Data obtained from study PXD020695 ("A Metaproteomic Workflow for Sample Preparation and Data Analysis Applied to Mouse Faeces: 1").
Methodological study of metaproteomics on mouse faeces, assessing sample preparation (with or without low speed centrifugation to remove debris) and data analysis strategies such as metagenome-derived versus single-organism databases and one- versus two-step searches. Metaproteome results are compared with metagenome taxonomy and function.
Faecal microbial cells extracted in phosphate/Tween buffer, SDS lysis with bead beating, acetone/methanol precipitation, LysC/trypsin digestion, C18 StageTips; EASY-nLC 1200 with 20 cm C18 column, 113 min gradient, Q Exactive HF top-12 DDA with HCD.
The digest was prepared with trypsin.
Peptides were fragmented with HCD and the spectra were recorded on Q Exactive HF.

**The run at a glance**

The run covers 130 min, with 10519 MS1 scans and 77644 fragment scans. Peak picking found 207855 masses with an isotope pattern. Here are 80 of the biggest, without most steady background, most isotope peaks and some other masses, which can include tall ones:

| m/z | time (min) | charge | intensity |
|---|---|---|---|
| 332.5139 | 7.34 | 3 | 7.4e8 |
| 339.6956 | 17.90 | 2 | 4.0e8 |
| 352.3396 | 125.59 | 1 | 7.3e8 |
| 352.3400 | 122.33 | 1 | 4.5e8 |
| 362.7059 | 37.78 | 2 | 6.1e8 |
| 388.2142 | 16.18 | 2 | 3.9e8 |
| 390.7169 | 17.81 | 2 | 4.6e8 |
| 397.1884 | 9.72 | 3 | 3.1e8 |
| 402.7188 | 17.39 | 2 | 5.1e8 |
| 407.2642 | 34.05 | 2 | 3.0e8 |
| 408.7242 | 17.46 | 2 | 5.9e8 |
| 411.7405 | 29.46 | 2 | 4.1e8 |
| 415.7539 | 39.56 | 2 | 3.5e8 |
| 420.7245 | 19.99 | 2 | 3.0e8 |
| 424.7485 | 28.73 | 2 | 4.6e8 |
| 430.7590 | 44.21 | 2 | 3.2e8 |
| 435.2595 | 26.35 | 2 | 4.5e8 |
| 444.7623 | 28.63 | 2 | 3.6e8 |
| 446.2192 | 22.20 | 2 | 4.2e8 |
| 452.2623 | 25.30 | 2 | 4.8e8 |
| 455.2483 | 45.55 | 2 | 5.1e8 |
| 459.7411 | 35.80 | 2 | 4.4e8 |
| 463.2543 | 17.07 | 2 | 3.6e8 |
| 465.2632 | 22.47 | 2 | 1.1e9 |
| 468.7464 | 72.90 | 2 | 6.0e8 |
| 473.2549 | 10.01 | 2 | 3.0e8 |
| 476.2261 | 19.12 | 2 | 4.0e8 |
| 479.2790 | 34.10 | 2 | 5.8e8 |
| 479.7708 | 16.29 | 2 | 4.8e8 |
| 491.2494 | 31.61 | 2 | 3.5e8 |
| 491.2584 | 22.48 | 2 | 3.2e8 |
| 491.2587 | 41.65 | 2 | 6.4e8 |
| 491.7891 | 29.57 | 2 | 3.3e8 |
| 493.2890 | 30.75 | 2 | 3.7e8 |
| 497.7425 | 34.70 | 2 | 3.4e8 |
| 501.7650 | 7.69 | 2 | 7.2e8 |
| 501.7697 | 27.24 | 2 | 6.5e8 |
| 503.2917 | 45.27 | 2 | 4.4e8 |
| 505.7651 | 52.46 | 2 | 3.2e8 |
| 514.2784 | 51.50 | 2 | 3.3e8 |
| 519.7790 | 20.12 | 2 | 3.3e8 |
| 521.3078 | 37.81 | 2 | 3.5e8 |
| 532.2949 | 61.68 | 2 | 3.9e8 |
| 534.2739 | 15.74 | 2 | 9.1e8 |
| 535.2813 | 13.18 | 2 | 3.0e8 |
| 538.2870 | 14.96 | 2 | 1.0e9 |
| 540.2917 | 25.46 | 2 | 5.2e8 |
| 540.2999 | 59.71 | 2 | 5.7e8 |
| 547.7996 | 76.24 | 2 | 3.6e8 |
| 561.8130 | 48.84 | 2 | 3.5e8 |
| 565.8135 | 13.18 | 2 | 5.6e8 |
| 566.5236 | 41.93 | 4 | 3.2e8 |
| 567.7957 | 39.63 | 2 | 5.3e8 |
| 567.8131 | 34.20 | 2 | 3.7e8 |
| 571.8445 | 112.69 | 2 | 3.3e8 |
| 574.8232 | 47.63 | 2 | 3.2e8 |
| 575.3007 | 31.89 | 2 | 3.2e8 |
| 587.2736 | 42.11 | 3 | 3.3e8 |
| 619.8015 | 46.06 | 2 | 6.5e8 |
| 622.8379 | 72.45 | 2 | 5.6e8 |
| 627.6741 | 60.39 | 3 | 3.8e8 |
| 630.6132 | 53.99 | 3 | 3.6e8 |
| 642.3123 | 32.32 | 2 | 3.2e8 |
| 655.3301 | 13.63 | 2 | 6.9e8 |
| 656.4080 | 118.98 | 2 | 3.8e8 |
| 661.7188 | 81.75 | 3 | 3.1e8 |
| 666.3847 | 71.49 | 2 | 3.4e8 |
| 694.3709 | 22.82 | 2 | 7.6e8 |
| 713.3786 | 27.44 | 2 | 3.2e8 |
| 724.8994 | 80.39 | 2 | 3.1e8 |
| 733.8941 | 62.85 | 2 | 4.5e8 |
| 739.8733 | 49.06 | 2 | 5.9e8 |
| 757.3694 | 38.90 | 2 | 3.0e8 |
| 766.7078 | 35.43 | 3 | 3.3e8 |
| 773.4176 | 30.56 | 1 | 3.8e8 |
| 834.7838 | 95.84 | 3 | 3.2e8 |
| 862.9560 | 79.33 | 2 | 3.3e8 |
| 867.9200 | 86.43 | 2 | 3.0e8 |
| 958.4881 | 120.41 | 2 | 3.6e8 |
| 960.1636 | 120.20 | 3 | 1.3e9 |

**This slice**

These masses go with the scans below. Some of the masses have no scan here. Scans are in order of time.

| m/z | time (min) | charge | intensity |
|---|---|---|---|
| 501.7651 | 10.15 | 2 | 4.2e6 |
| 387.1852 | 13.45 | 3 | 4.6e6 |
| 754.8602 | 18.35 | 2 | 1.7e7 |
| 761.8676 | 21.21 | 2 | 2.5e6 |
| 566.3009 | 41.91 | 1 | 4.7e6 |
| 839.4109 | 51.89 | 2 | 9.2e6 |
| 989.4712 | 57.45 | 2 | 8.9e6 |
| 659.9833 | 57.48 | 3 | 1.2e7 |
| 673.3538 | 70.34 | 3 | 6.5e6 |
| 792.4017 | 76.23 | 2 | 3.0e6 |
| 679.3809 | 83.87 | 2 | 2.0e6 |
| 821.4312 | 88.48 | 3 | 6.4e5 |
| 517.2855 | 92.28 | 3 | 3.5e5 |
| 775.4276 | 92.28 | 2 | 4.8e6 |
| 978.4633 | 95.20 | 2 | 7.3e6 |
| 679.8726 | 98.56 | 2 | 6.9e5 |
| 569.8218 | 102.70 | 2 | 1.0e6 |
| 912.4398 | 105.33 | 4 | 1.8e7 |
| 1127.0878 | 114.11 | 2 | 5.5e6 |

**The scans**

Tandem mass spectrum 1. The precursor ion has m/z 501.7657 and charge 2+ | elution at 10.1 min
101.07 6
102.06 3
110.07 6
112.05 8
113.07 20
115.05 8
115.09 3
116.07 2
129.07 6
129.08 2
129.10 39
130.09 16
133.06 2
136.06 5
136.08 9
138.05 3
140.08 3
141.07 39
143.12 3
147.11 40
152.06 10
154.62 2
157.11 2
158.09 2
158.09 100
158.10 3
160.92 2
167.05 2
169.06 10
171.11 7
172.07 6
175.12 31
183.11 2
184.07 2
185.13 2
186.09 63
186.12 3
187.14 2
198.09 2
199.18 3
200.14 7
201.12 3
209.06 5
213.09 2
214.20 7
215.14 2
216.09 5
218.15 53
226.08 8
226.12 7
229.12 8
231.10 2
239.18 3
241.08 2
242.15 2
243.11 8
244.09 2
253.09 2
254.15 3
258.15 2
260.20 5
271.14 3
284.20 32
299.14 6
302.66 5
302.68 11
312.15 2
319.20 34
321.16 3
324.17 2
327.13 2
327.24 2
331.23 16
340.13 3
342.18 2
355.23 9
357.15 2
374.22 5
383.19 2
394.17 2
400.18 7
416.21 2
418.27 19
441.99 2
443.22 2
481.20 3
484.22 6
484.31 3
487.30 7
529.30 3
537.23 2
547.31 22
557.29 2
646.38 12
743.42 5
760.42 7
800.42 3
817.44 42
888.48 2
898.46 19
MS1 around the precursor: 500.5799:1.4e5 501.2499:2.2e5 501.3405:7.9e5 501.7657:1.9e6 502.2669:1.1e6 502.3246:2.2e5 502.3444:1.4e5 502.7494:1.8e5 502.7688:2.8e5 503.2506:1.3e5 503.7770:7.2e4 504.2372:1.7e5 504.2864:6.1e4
Possible identities:
- NAGNVEVTAK | confident, 99%
Fragment ions:
internal AG-CO 101.07
immonium E 102.06
internal AG 129.07
y1-H2O 129.10
y1-NH3 130.09
y1 147.11
a2 158.09
b2-NH3 169.06
internal GN 172.07
b2 186.09
y2-H2O 200.14
y2-NH3 201.12
y2 218.15
b3-NH3 226.08
internal VE 229.12
b3 243.11
internal GNV 271.14
y3 319.20
b4-NH3 340.13
internal AGNV 342.18
b4 357.15
internal GNVE 400.18
y4 418.27
y5-H2O 529.30
y5 547.31
y6 646.38
y7 760.42
y8-NH3 800.42
y8 817.44
y9 888.48

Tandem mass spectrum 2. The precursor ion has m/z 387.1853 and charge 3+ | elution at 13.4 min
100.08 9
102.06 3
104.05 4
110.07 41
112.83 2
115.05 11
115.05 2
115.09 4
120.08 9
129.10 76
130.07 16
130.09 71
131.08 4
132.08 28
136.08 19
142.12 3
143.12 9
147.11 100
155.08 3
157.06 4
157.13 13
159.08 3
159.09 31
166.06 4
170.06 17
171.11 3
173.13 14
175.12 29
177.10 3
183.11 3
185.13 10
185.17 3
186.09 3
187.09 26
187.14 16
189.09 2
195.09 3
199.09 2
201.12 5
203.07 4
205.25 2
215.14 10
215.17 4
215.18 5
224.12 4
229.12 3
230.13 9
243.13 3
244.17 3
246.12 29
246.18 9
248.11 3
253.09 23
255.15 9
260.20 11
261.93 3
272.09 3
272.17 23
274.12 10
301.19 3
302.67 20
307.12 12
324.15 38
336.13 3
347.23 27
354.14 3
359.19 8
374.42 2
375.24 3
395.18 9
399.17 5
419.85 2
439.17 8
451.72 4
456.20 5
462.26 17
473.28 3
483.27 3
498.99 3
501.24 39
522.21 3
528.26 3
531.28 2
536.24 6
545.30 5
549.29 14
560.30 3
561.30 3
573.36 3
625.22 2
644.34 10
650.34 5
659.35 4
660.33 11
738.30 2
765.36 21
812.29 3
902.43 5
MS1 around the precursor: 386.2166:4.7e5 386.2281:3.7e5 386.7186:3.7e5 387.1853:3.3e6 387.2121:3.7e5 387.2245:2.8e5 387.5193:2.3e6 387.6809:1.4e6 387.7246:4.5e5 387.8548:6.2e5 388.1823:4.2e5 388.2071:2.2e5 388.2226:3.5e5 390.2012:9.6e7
Possible identities:
- AWHDTSDSIK | leaning, 75%
Fragment ions:
immonium H 110.07
y1-H2O 129.10
y1-NH3 130.09
y1 147.11
immonium W 159.09
b3-H2O^2 189.09
a2 230.13
y2 260.20
internal HDT-H2O 336.13
y3 347.23
internal HDT 354.14
b3 395.18
internal WHD 439.17
y8^2 451.72
y4 462.26
y5-H2O 531.28
y9-NH3^2 536.24
y5 549.29
y6 650.34
y7 765.36
y8 902.43

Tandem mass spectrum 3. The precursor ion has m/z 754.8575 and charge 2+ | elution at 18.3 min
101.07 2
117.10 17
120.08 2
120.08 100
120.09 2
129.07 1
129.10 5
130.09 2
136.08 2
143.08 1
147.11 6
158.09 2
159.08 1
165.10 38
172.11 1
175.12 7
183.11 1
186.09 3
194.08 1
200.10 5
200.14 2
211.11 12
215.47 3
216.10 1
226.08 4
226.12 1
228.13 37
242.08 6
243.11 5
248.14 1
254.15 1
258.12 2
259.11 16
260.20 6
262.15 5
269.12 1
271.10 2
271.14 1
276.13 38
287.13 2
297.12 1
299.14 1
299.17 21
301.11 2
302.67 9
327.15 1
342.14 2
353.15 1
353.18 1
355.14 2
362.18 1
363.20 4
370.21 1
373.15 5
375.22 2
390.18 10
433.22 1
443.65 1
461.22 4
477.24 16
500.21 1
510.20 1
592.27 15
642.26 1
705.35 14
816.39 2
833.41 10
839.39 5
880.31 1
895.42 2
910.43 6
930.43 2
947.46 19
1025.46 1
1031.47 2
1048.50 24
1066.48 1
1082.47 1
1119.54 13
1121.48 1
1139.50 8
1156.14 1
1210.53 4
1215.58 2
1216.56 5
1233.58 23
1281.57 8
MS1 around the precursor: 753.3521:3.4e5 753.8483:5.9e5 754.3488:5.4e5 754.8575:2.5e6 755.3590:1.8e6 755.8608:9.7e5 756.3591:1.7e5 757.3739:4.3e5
Possible identities:
- FQNATNQLDNTSR | confident, 99%
Fragment ions:
immonium Q 101.07
immonium F 120.08
y1-NH3 158.09
y1 175.12
internal NA 186.09
internal TN 216.10
internal QN 243.11
a2 248.14
b2-H2O 258.12
b2-NH3 259.11
y2 262.15
internal NAT-H2O 269.12
b2 276.13
internal NAT 287.13
y6^2 353.18
a3 362.18
y3 363.20
b3-NH3 373.15
b3 390.18
a4 433.22
b4 461.22
y4 477.24
y5 592.27
y6 705.35
y7-NH3 816.39
y7 833.41
y8-NH3 930.43
y8 947.46
y9-NH3 1031.47
y9 1048.50
y10 1119.54
y11-H2O 1215.58
y11-NH3 1216.56
y11 1233.58

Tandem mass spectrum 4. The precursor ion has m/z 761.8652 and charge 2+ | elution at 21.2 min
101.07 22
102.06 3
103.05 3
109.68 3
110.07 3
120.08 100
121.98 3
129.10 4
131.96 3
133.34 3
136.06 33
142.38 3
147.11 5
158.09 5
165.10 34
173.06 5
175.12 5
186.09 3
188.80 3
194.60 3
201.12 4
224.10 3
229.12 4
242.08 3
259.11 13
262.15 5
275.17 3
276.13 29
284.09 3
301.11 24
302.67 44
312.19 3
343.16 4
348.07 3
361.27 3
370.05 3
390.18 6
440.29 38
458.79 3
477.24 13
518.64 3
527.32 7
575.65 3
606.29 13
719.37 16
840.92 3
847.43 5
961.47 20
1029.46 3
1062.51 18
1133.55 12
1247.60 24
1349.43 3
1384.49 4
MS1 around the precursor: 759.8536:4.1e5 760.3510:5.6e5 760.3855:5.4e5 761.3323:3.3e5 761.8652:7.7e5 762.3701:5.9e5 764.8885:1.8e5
Possible identities: unidentified

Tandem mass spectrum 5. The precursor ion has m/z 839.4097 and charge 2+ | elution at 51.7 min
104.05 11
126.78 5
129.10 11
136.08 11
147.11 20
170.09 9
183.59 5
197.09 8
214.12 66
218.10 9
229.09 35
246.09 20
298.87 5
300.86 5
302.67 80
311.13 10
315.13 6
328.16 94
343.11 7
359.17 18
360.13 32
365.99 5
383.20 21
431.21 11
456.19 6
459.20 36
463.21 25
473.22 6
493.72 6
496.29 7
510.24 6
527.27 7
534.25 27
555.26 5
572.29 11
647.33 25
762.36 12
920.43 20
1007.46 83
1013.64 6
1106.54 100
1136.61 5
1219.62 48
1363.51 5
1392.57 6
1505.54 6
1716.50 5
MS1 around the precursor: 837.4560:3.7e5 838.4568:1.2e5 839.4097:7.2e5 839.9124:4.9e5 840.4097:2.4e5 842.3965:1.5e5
Possible identities:
- VNNMIVSSADLANSDK | confident, 99%
Fragment ions:
immonium M 104.05
y1-H2O 129.10
y1 147.11
b2-NH3 197.09
b2 214.12
internal NM-CO 218.10
internal NN 229.09
internal NM 246.09
b3-NH3 311.13
b3 328.16
internal NMI 359.17
internal NNM 360.13
a4 431.21
b4 459.20
y4 463.21
internal NNMI 473.22
y5 534.25
b5-NH3 555.26
b5 572.29
y6 647.33
y7 762.36
y9 920.43
y10 1007.46
y11 1106.54
y12 1219.62

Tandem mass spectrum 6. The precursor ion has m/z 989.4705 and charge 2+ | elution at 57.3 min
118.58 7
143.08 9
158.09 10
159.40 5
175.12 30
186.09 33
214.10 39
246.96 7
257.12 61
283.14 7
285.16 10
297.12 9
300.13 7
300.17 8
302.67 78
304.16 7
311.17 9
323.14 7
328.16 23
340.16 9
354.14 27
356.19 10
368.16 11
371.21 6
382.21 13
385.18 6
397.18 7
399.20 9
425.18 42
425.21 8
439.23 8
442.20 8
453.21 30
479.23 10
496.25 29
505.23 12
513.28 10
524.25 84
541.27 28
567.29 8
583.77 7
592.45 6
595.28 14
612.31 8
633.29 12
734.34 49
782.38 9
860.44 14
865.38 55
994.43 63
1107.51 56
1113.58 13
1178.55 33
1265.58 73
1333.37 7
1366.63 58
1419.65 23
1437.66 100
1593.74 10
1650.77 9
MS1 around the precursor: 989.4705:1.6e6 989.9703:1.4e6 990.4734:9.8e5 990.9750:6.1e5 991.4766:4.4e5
Possible identities: unidentified

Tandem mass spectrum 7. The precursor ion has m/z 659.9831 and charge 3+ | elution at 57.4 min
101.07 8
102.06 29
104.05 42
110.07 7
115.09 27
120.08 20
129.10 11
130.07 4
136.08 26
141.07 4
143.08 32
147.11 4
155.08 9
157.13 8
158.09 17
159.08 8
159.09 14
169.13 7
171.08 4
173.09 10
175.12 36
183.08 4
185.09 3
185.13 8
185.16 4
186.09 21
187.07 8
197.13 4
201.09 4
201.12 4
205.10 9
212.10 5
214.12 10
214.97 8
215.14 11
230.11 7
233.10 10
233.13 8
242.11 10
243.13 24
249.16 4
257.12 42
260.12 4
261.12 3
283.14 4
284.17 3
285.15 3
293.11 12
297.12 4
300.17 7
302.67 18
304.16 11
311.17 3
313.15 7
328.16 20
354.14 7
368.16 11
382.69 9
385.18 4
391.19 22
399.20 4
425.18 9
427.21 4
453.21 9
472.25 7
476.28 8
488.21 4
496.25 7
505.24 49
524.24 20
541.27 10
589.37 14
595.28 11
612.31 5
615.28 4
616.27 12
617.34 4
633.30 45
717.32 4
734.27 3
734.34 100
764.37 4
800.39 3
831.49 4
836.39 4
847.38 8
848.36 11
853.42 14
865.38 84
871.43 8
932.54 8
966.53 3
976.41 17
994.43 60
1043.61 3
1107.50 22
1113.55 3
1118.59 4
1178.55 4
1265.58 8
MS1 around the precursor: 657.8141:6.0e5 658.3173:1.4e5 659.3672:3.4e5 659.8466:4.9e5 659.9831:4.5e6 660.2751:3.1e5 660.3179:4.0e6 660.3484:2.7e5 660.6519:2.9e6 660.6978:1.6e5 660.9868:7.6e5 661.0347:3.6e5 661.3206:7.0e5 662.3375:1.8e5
Possible identities: unassigned

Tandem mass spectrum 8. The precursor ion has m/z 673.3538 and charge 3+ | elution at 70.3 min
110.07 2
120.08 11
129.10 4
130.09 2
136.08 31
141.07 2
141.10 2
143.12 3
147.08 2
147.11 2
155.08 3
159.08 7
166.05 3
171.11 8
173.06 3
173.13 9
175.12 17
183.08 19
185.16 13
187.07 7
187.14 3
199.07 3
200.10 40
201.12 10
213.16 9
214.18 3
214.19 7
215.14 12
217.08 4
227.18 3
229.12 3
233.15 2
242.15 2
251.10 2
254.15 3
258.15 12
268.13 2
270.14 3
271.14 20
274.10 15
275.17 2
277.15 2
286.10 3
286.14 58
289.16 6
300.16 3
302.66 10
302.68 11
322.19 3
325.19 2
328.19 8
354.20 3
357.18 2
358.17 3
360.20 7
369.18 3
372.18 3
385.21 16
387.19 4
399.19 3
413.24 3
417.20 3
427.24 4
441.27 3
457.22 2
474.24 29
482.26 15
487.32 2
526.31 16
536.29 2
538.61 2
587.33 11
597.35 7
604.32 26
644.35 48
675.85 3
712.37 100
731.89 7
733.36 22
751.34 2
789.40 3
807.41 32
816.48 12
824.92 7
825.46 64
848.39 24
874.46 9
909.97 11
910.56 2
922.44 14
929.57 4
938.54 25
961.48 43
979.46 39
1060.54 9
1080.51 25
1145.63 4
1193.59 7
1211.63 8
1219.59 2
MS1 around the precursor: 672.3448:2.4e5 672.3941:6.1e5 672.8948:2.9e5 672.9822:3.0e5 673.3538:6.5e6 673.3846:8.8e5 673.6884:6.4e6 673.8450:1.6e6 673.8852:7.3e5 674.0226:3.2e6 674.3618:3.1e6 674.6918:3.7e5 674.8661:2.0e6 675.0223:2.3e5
Possible identities:
- RAQAVADILTGDYGINANR | confident, 99%
Fragment ions:
immonium Y 136.08
internal TG-H2O 141.07
internal AV-CO 143.12
internal TG 159.08
internal AV 171.11
internal GD 173.06
y1 175.12
internal AD 187.07
internal LT-CO 187.14
internal AQ 200.10
internal DI-CO 201.12
internal LT 215.14
internal IL 227.18
internal DI 229.12
internal AVA 242.15
internal AQA 271.14
internal TGD 274.10
internal VAD 286.14
y2 289.16
internal ADI 300.16
internal AVAD 357.18
y3 360.20
internal LTGD 387.19
b8^2 413.24
b4 427.24
y4-NH3 457.22
y4 474.24
b5 526.31
y5 587.33
b6 597.35
y6 644.35
b7 712.37
y7 807.41
b8 825.46
y8 922.44
b9 938.54
y9 979.46
y10 1080.51
y11 1193.59
b12 1211.63

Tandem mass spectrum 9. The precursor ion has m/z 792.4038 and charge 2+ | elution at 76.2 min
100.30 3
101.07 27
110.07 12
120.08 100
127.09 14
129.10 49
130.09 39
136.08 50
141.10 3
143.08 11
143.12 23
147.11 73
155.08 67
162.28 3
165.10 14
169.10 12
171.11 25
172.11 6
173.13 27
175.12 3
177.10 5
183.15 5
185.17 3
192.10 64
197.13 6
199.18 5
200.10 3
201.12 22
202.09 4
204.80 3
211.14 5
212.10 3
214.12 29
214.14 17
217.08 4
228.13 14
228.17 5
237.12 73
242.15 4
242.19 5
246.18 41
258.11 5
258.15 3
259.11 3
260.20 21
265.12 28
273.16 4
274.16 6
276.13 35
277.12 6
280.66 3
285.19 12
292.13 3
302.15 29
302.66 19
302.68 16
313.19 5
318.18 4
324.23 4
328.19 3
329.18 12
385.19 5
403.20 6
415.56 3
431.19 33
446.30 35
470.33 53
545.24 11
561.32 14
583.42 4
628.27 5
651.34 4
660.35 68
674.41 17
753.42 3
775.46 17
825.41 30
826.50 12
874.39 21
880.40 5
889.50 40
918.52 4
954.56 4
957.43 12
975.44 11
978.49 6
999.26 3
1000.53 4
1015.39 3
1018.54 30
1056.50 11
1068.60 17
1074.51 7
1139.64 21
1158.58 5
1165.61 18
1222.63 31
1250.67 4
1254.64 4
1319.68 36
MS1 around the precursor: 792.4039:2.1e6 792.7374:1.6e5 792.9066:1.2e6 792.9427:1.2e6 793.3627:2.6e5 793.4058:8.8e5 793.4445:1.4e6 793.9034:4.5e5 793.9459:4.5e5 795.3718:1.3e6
Possible identities:
- YTPGFENTLDTVVK | confident, 99%
Fragment ions:
immonium F 120.08
internal PG-CO 127.09
y1-H2O 129.10
y1-NH3 130.09
immonium Y 136.08
y1 147.11
internal PG 155.08
internal TV-CO 173.13
internal TV 201.12
internal DT 217.08
y2-H2O 228.17
a2 237.12
y2 246.18
internal FE-H2O 259.11
b2 265.12
internal FE 277.12
internal PGF 302.15
internal NTL 329.18
internal TPGF 403.20
internal PGFE 431.19
y4 446.30
internal PGFEN 545.24
y5 561.32
y12-H2O^2 651.34
y12^2 660.35
y6 674.41
y7 775.46
y8 889.50
y9-H2O 1000.53
y9 1018.54
y10 1165.61
y11 1222.63
y12 1319.68

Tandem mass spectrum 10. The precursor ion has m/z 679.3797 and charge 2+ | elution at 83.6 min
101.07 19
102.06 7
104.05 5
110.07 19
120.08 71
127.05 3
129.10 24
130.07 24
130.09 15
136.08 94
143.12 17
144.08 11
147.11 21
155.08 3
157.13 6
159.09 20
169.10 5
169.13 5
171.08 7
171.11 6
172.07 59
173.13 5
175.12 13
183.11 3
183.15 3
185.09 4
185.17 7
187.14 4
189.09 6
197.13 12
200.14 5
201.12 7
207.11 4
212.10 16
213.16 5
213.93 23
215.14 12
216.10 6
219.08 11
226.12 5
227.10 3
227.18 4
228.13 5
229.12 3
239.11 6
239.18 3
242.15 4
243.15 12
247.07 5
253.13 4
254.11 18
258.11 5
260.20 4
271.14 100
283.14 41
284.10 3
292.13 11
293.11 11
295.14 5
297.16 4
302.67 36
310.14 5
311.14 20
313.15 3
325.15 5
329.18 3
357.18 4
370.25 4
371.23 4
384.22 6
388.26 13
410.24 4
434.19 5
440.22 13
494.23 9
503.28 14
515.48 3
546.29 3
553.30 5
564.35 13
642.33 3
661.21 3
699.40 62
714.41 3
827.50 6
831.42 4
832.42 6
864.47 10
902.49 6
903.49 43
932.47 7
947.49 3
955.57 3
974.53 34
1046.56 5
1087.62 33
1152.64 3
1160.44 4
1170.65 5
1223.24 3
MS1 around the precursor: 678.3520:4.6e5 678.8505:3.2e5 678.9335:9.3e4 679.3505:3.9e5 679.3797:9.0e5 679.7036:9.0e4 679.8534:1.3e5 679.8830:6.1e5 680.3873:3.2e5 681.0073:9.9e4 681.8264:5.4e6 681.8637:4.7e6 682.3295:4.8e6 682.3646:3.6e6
Possible identities:
- NGVLAGFPVDQLK | confident, 99%
Fragment ions:
immonium Q 101.07
immonium F 120.08
y1-H2O 129.10
y1-NH3 130.09
a2 144.08
y1 147.11
internal PV-CO 169.13
b2 172.07
internal VL-CO 185.17
internal PV 197.13
internal VL 213.16
internal QL 242.15
a3 243.15
b3-H2O 253.13
b3-NH3 254.11
y2 260.20
b3 271.14
internal DQL 357.18
y3-H2O 370.25
y3-NH3 371.23
b4 384.22
y3 388.26
internal PVDQ 440.22
y4 503.28
internal PVDQL 553.30
b7-NH3 642.33
y6 699.40
y8 903.49
y9 974.53
y10 1087.62

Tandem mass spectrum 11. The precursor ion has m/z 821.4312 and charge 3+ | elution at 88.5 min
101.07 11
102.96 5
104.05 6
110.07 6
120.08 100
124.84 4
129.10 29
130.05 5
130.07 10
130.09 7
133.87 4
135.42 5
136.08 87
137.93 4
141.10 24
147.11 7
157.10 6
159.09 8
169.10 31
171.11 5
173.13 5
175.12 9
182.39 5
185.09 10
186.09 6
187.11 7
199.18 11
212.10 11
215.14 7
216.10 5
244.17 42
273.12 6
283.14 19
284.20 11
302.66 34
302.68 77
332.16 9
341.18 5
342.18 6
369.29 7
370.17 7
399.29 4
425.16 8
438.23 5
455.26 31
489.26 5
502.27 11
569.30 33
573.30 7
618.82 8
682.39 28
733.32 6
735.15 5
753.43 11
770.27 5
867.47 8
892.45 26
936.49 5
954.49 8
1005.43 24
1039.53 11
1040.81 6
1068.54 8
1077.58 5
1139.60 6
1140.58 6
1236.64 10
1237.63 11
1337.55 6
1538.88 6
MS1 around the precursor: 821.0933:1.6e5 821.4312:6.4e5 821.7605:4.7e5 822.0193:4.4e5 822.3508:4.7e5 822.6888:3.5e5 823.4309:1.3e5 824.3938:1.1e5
Possible identities:
- APYLQYGVFVSPANSNAINPNPK isolated at M+1 | confident, 99%
Fragment ions:
immonium Q 101.07
immonium F 120.08
y1-H2O 129.10
y1-NH3 130.09
immonium Y 136.08
a2 141.10
y1 147.11
internal GV 157.10
b2 169.10
internal SP 185.09
internal AN 186.09
internal VS 187.11
internal NP 212.10
y2 244.17
internal ANS 273.12
internal PAN 283.14
b3 332.16
y3-NH3 341.18
internal SPAN 370.17
y4-NH3 438.23
y4 455.26
internal PYLQ 502.27
y5 569.30
b5 573.30
y12^2 618.82
y6 682.39
y7 753.43
y8 867.47
b8 892.45
y9-H2O 936.49
y9 954.49
b9 1039.53
y10 1068.54
y12 1236.64
y12+i 1237.63

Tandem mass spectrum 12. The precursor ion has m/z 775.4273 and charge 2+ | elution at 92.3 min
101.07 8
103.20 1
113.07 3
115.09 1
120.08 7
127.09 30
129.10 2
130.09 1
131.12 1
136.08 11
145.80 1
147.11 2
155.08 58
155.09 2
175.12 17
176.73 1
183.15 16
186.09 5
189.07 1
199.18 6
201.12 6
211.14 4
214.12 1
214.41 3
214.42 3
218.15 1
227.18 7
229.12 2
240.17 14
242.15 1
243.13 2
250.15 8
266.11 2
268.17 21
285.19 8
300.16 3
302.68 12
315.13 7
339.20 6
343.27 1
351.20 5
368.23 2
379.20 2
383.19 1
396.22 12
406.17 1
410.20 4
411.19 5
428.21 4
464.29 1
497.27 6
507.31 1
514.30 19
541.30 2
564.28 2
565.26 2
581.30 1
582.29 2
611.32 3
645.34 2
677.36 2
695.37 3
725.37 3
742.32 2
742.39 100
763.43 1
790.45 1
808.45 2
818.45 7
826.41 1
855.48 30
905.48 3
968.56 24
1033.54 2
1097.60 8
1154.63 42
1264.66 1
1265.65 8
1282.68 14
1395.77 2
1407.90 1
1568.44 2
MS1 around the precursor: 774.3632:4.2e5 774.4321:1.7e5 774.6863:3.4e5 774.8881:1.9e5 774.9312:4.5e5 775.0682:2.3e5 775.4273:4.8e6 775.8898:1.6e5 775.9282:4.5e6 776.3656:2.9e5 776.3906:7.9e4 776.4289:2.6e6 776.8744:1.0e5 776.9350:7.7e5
Possible identities:
- GPIQGELLPMPLER | confident, 99%
Fragment ions:
immonium Q 101.07
a2 127.09
b2 155.08
y1 175.12
internal PI-CO 183.15
internal QG 186.09
internal LL-CO 199.18
internal PI 211.14
internal LL 227.18
a3 240.17
internal IQ 242.15
internal EL 243.13
b3-H2O 250.15
b3 268.17
internal GEL 300.16
internal QGE 315.13
internal PIQ 339.20
a4 368.23
b4-NH3 379.20
b4 396.22
internal IQGE 428.21
y4-NH3 497.27
y4 514.30
b6-H2O 564.28
b6-NH3 565.26
b6 582.29
y5 645.34
b7-H2O 677.36
b7 695.37
y6-NH3 725.37
y6 742.39
b8-H2O 790.45
b8 808.45
y7 855.48
y8 968.56
y9 1097.60
y10 1154.63
y11-H2O 1264.66
y11-NH3 1265.65
y11 1282.68
y12 1395.77

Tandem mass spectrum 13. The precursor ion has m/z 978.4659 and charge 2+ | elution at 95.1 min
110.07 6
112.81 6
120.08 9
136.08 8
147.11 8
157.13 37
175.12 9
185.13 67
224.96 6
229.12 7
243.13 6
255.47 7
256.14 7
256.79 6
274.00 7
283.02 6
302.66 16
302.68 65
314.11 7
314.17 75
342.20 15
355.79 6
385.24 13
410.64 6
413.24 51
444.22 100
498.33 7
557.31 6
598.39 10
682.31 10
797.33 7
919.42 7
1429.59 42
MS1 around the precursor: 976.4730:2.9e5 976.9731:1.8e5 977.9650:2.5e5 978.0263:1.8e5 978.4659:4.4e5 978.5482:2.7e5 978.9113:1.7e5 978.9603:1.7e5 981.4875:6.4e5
Possible identities:
- ALEVLPWEYGDSESMTK isolated at M+1 | fairly confident, 90%
Fragment ions:
immonium Y 136.08
y1 147.11
a2 157.13
b2 185.13
internal EV 229.12
internal LE 243.13
b3 314.17
internal LEV 342.20
a4 385.24
b4 413.24
y6 682.31
y7 797.33
y12 1429.59

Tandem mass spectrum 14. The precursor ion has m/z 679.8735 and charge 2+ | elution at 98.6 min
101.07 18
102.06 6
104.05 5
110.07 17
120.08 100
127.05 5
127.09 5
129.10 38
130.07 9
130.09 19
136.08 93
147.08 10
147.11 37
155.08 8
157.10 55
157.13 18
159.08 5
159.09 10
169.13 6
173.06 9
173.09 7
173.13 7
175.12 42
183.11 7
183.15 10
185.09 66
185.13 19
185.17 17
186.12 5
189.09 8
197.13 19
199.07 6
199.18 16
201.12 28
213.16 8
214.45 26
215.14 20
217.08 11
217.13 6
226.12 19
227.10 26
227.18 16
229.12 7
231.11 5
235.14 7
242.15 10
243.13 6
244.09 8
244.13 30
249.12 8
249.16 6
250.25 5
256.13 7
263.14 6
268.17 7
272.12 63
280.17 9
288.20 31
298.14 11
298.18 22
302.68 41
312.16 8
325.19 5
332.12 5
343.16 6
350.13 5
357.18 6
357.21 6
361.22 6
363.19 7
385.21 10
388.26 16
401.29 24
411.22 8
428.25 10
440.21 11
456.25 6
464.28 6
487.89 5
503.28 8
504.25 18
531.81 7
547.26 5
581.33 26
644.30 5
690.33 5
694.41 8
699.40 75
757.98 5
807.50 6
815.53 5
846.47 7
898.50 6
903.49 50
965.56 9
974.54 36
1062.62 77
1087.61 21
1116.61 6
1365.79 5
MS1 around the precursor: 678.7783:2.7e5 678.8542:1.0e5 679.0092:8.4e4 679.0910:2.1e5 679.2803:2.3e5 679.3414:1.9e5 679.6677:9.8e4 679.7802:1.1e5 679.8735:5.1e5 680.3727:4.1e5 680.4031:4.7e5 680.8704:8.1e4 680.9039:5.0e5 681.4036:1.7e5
Relative to scan 10, the neutral mass is about 0.99 Da heavier. Shared peaks include scan 10's y1, y3, y4, y6, y8, y9 and y10. Moved by the same mass: that scan's b2 to 173.06, b3 to 272.12, b4 to 385.21.
Possible identities:
- N(deam)GVLAGFPVDQLK | confident, 98%
Fragment ions:
immonium Q 101.07
immonium F 120.08
y1-H2O 129.10
y1-NH3 130.09
y1 147.11
b2 173.06
internal LAG 242.15
a3 244.13
b3 272.12
internal PVD 312.16
internal VDQ 343.16
internal DQL 357.18
a4 357.21
b4 385.21
y3 388.26
a5 428.25
internal PVDQ 440.21
b5 456.25
y4 503.28
y6 699.40
y7 846.47
y8 903.49
y9 974.54
y10 1087.61

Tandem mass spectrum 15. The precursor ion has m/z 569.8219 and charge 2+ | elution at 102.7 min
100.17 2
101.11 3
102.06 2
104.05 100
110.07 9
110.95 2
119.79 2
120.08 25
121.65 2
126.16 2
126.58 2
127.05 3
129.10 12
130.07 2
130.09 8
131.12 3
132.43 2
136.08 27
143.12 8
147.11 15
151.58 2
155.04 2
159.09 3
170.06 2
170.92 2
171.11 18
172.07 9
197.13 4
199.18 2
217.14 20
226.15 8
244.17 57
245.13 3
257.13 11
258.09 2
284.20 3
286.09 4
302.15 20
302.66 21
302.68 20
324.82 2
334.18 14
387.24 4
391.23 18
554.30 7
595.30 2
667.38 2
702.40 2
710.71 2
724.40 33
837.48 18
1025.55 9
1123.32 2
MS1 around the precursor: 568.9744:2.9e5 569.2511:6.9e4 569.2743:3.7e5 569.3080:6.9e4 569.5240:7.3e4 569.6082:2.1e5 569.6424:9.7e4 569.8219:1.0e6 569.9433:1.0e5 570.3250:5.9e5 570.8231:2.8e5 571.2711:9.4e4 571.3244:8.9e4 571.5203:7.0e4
Possible identities:
- LGMLGIYFPK | confident, 99%
Fragment ions:
immonium K 101.11
immonium M 104.05
immonium F 120.08
y1-H2O 129.10
y1-NH3 130.09
immonium Y 136.08
a2 143.12
y1 147.11
b2 171.11
internal ML-CO 217.14
y2-H2O 226.15
y2 244.17
internal ML 245.13
internal LGI 284.20
b3 302.15
internal GIY 334.18
y3 391.23
y4 554.30
y5 667.38
y6 724.40
y7 837.48
y9 1025.55

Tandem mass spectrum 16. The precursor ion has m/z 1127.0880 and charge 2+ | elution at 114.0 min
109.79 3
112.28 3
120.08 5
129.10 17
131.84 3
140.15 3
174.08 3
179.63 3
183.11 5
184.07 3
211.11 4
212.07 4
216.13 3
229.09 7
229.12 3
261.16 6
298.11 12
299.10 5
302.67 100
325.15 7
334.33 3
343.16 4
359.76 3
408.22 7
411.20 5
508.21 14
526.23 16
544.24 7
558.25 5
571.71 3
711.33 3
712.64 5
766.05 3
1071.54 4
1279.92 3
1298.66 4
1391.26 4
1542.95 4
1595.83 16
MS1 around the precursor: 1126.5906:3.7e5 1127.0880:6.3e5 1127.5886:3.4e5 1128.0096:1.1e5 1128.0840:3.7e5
Possible identities:
- EVNNSLPLSNLNTTSFLFNK isolated at M+1 | fairly confident, 90%
Fragment ions:
immonium F 120.08
y1-H2O 129.10
b2-H2O 211.11
b2 229.12
y2 261.16
b3-H2O 325.15
b3 343.16
y3 408.22
b5-H2O 526.23
b5 544.24
y9 1071.54
y11 1298.66
y14 1595.83

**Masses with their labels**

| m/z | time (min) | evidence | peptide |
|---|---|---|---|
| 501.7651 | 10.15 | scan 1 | NAGNVEVTAK |
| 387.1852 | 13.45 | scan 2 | AWHDTSDSIK (uncertain) |
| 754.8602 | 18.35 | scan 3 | FQNATNQLDNTSR |
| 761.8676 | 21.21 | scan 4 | not assigned |
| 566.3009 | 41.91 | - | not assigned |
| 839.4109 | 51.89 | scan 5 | VNNMIVSSADLANSDK |
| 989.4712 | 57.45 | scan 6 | not assigned |
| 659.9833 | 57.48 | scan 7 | not assigned |
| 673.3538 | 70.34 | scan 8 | RAQAVADILTGDYGINANR |
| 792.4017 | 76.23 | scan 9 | YTPGFENTLDTVVK |
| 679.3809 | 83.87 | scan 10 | NGVLAGFPVDQLK |
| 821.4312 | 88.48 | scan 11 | APYLQYGVFVSPANSNAINPNPK isolated at M+1 |
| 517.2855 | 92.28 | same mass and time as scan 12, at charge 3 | GPIQGELLPMPLER |
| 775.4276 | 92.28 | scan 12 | GPIQGELLPMPLER |
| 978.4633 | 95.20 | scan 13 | ALEVLPWEYGDSESMTK isolated at M+1 |
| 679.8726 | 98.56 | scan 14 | N(deam)GVLAGFPVDQLK |
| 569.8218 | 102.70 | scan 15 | LGMLGIYFPK |
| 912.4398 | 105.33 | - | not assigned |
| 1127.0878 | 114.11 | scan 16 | EVNNSLPLSNLNTTSFLFNK isolated at M+1 |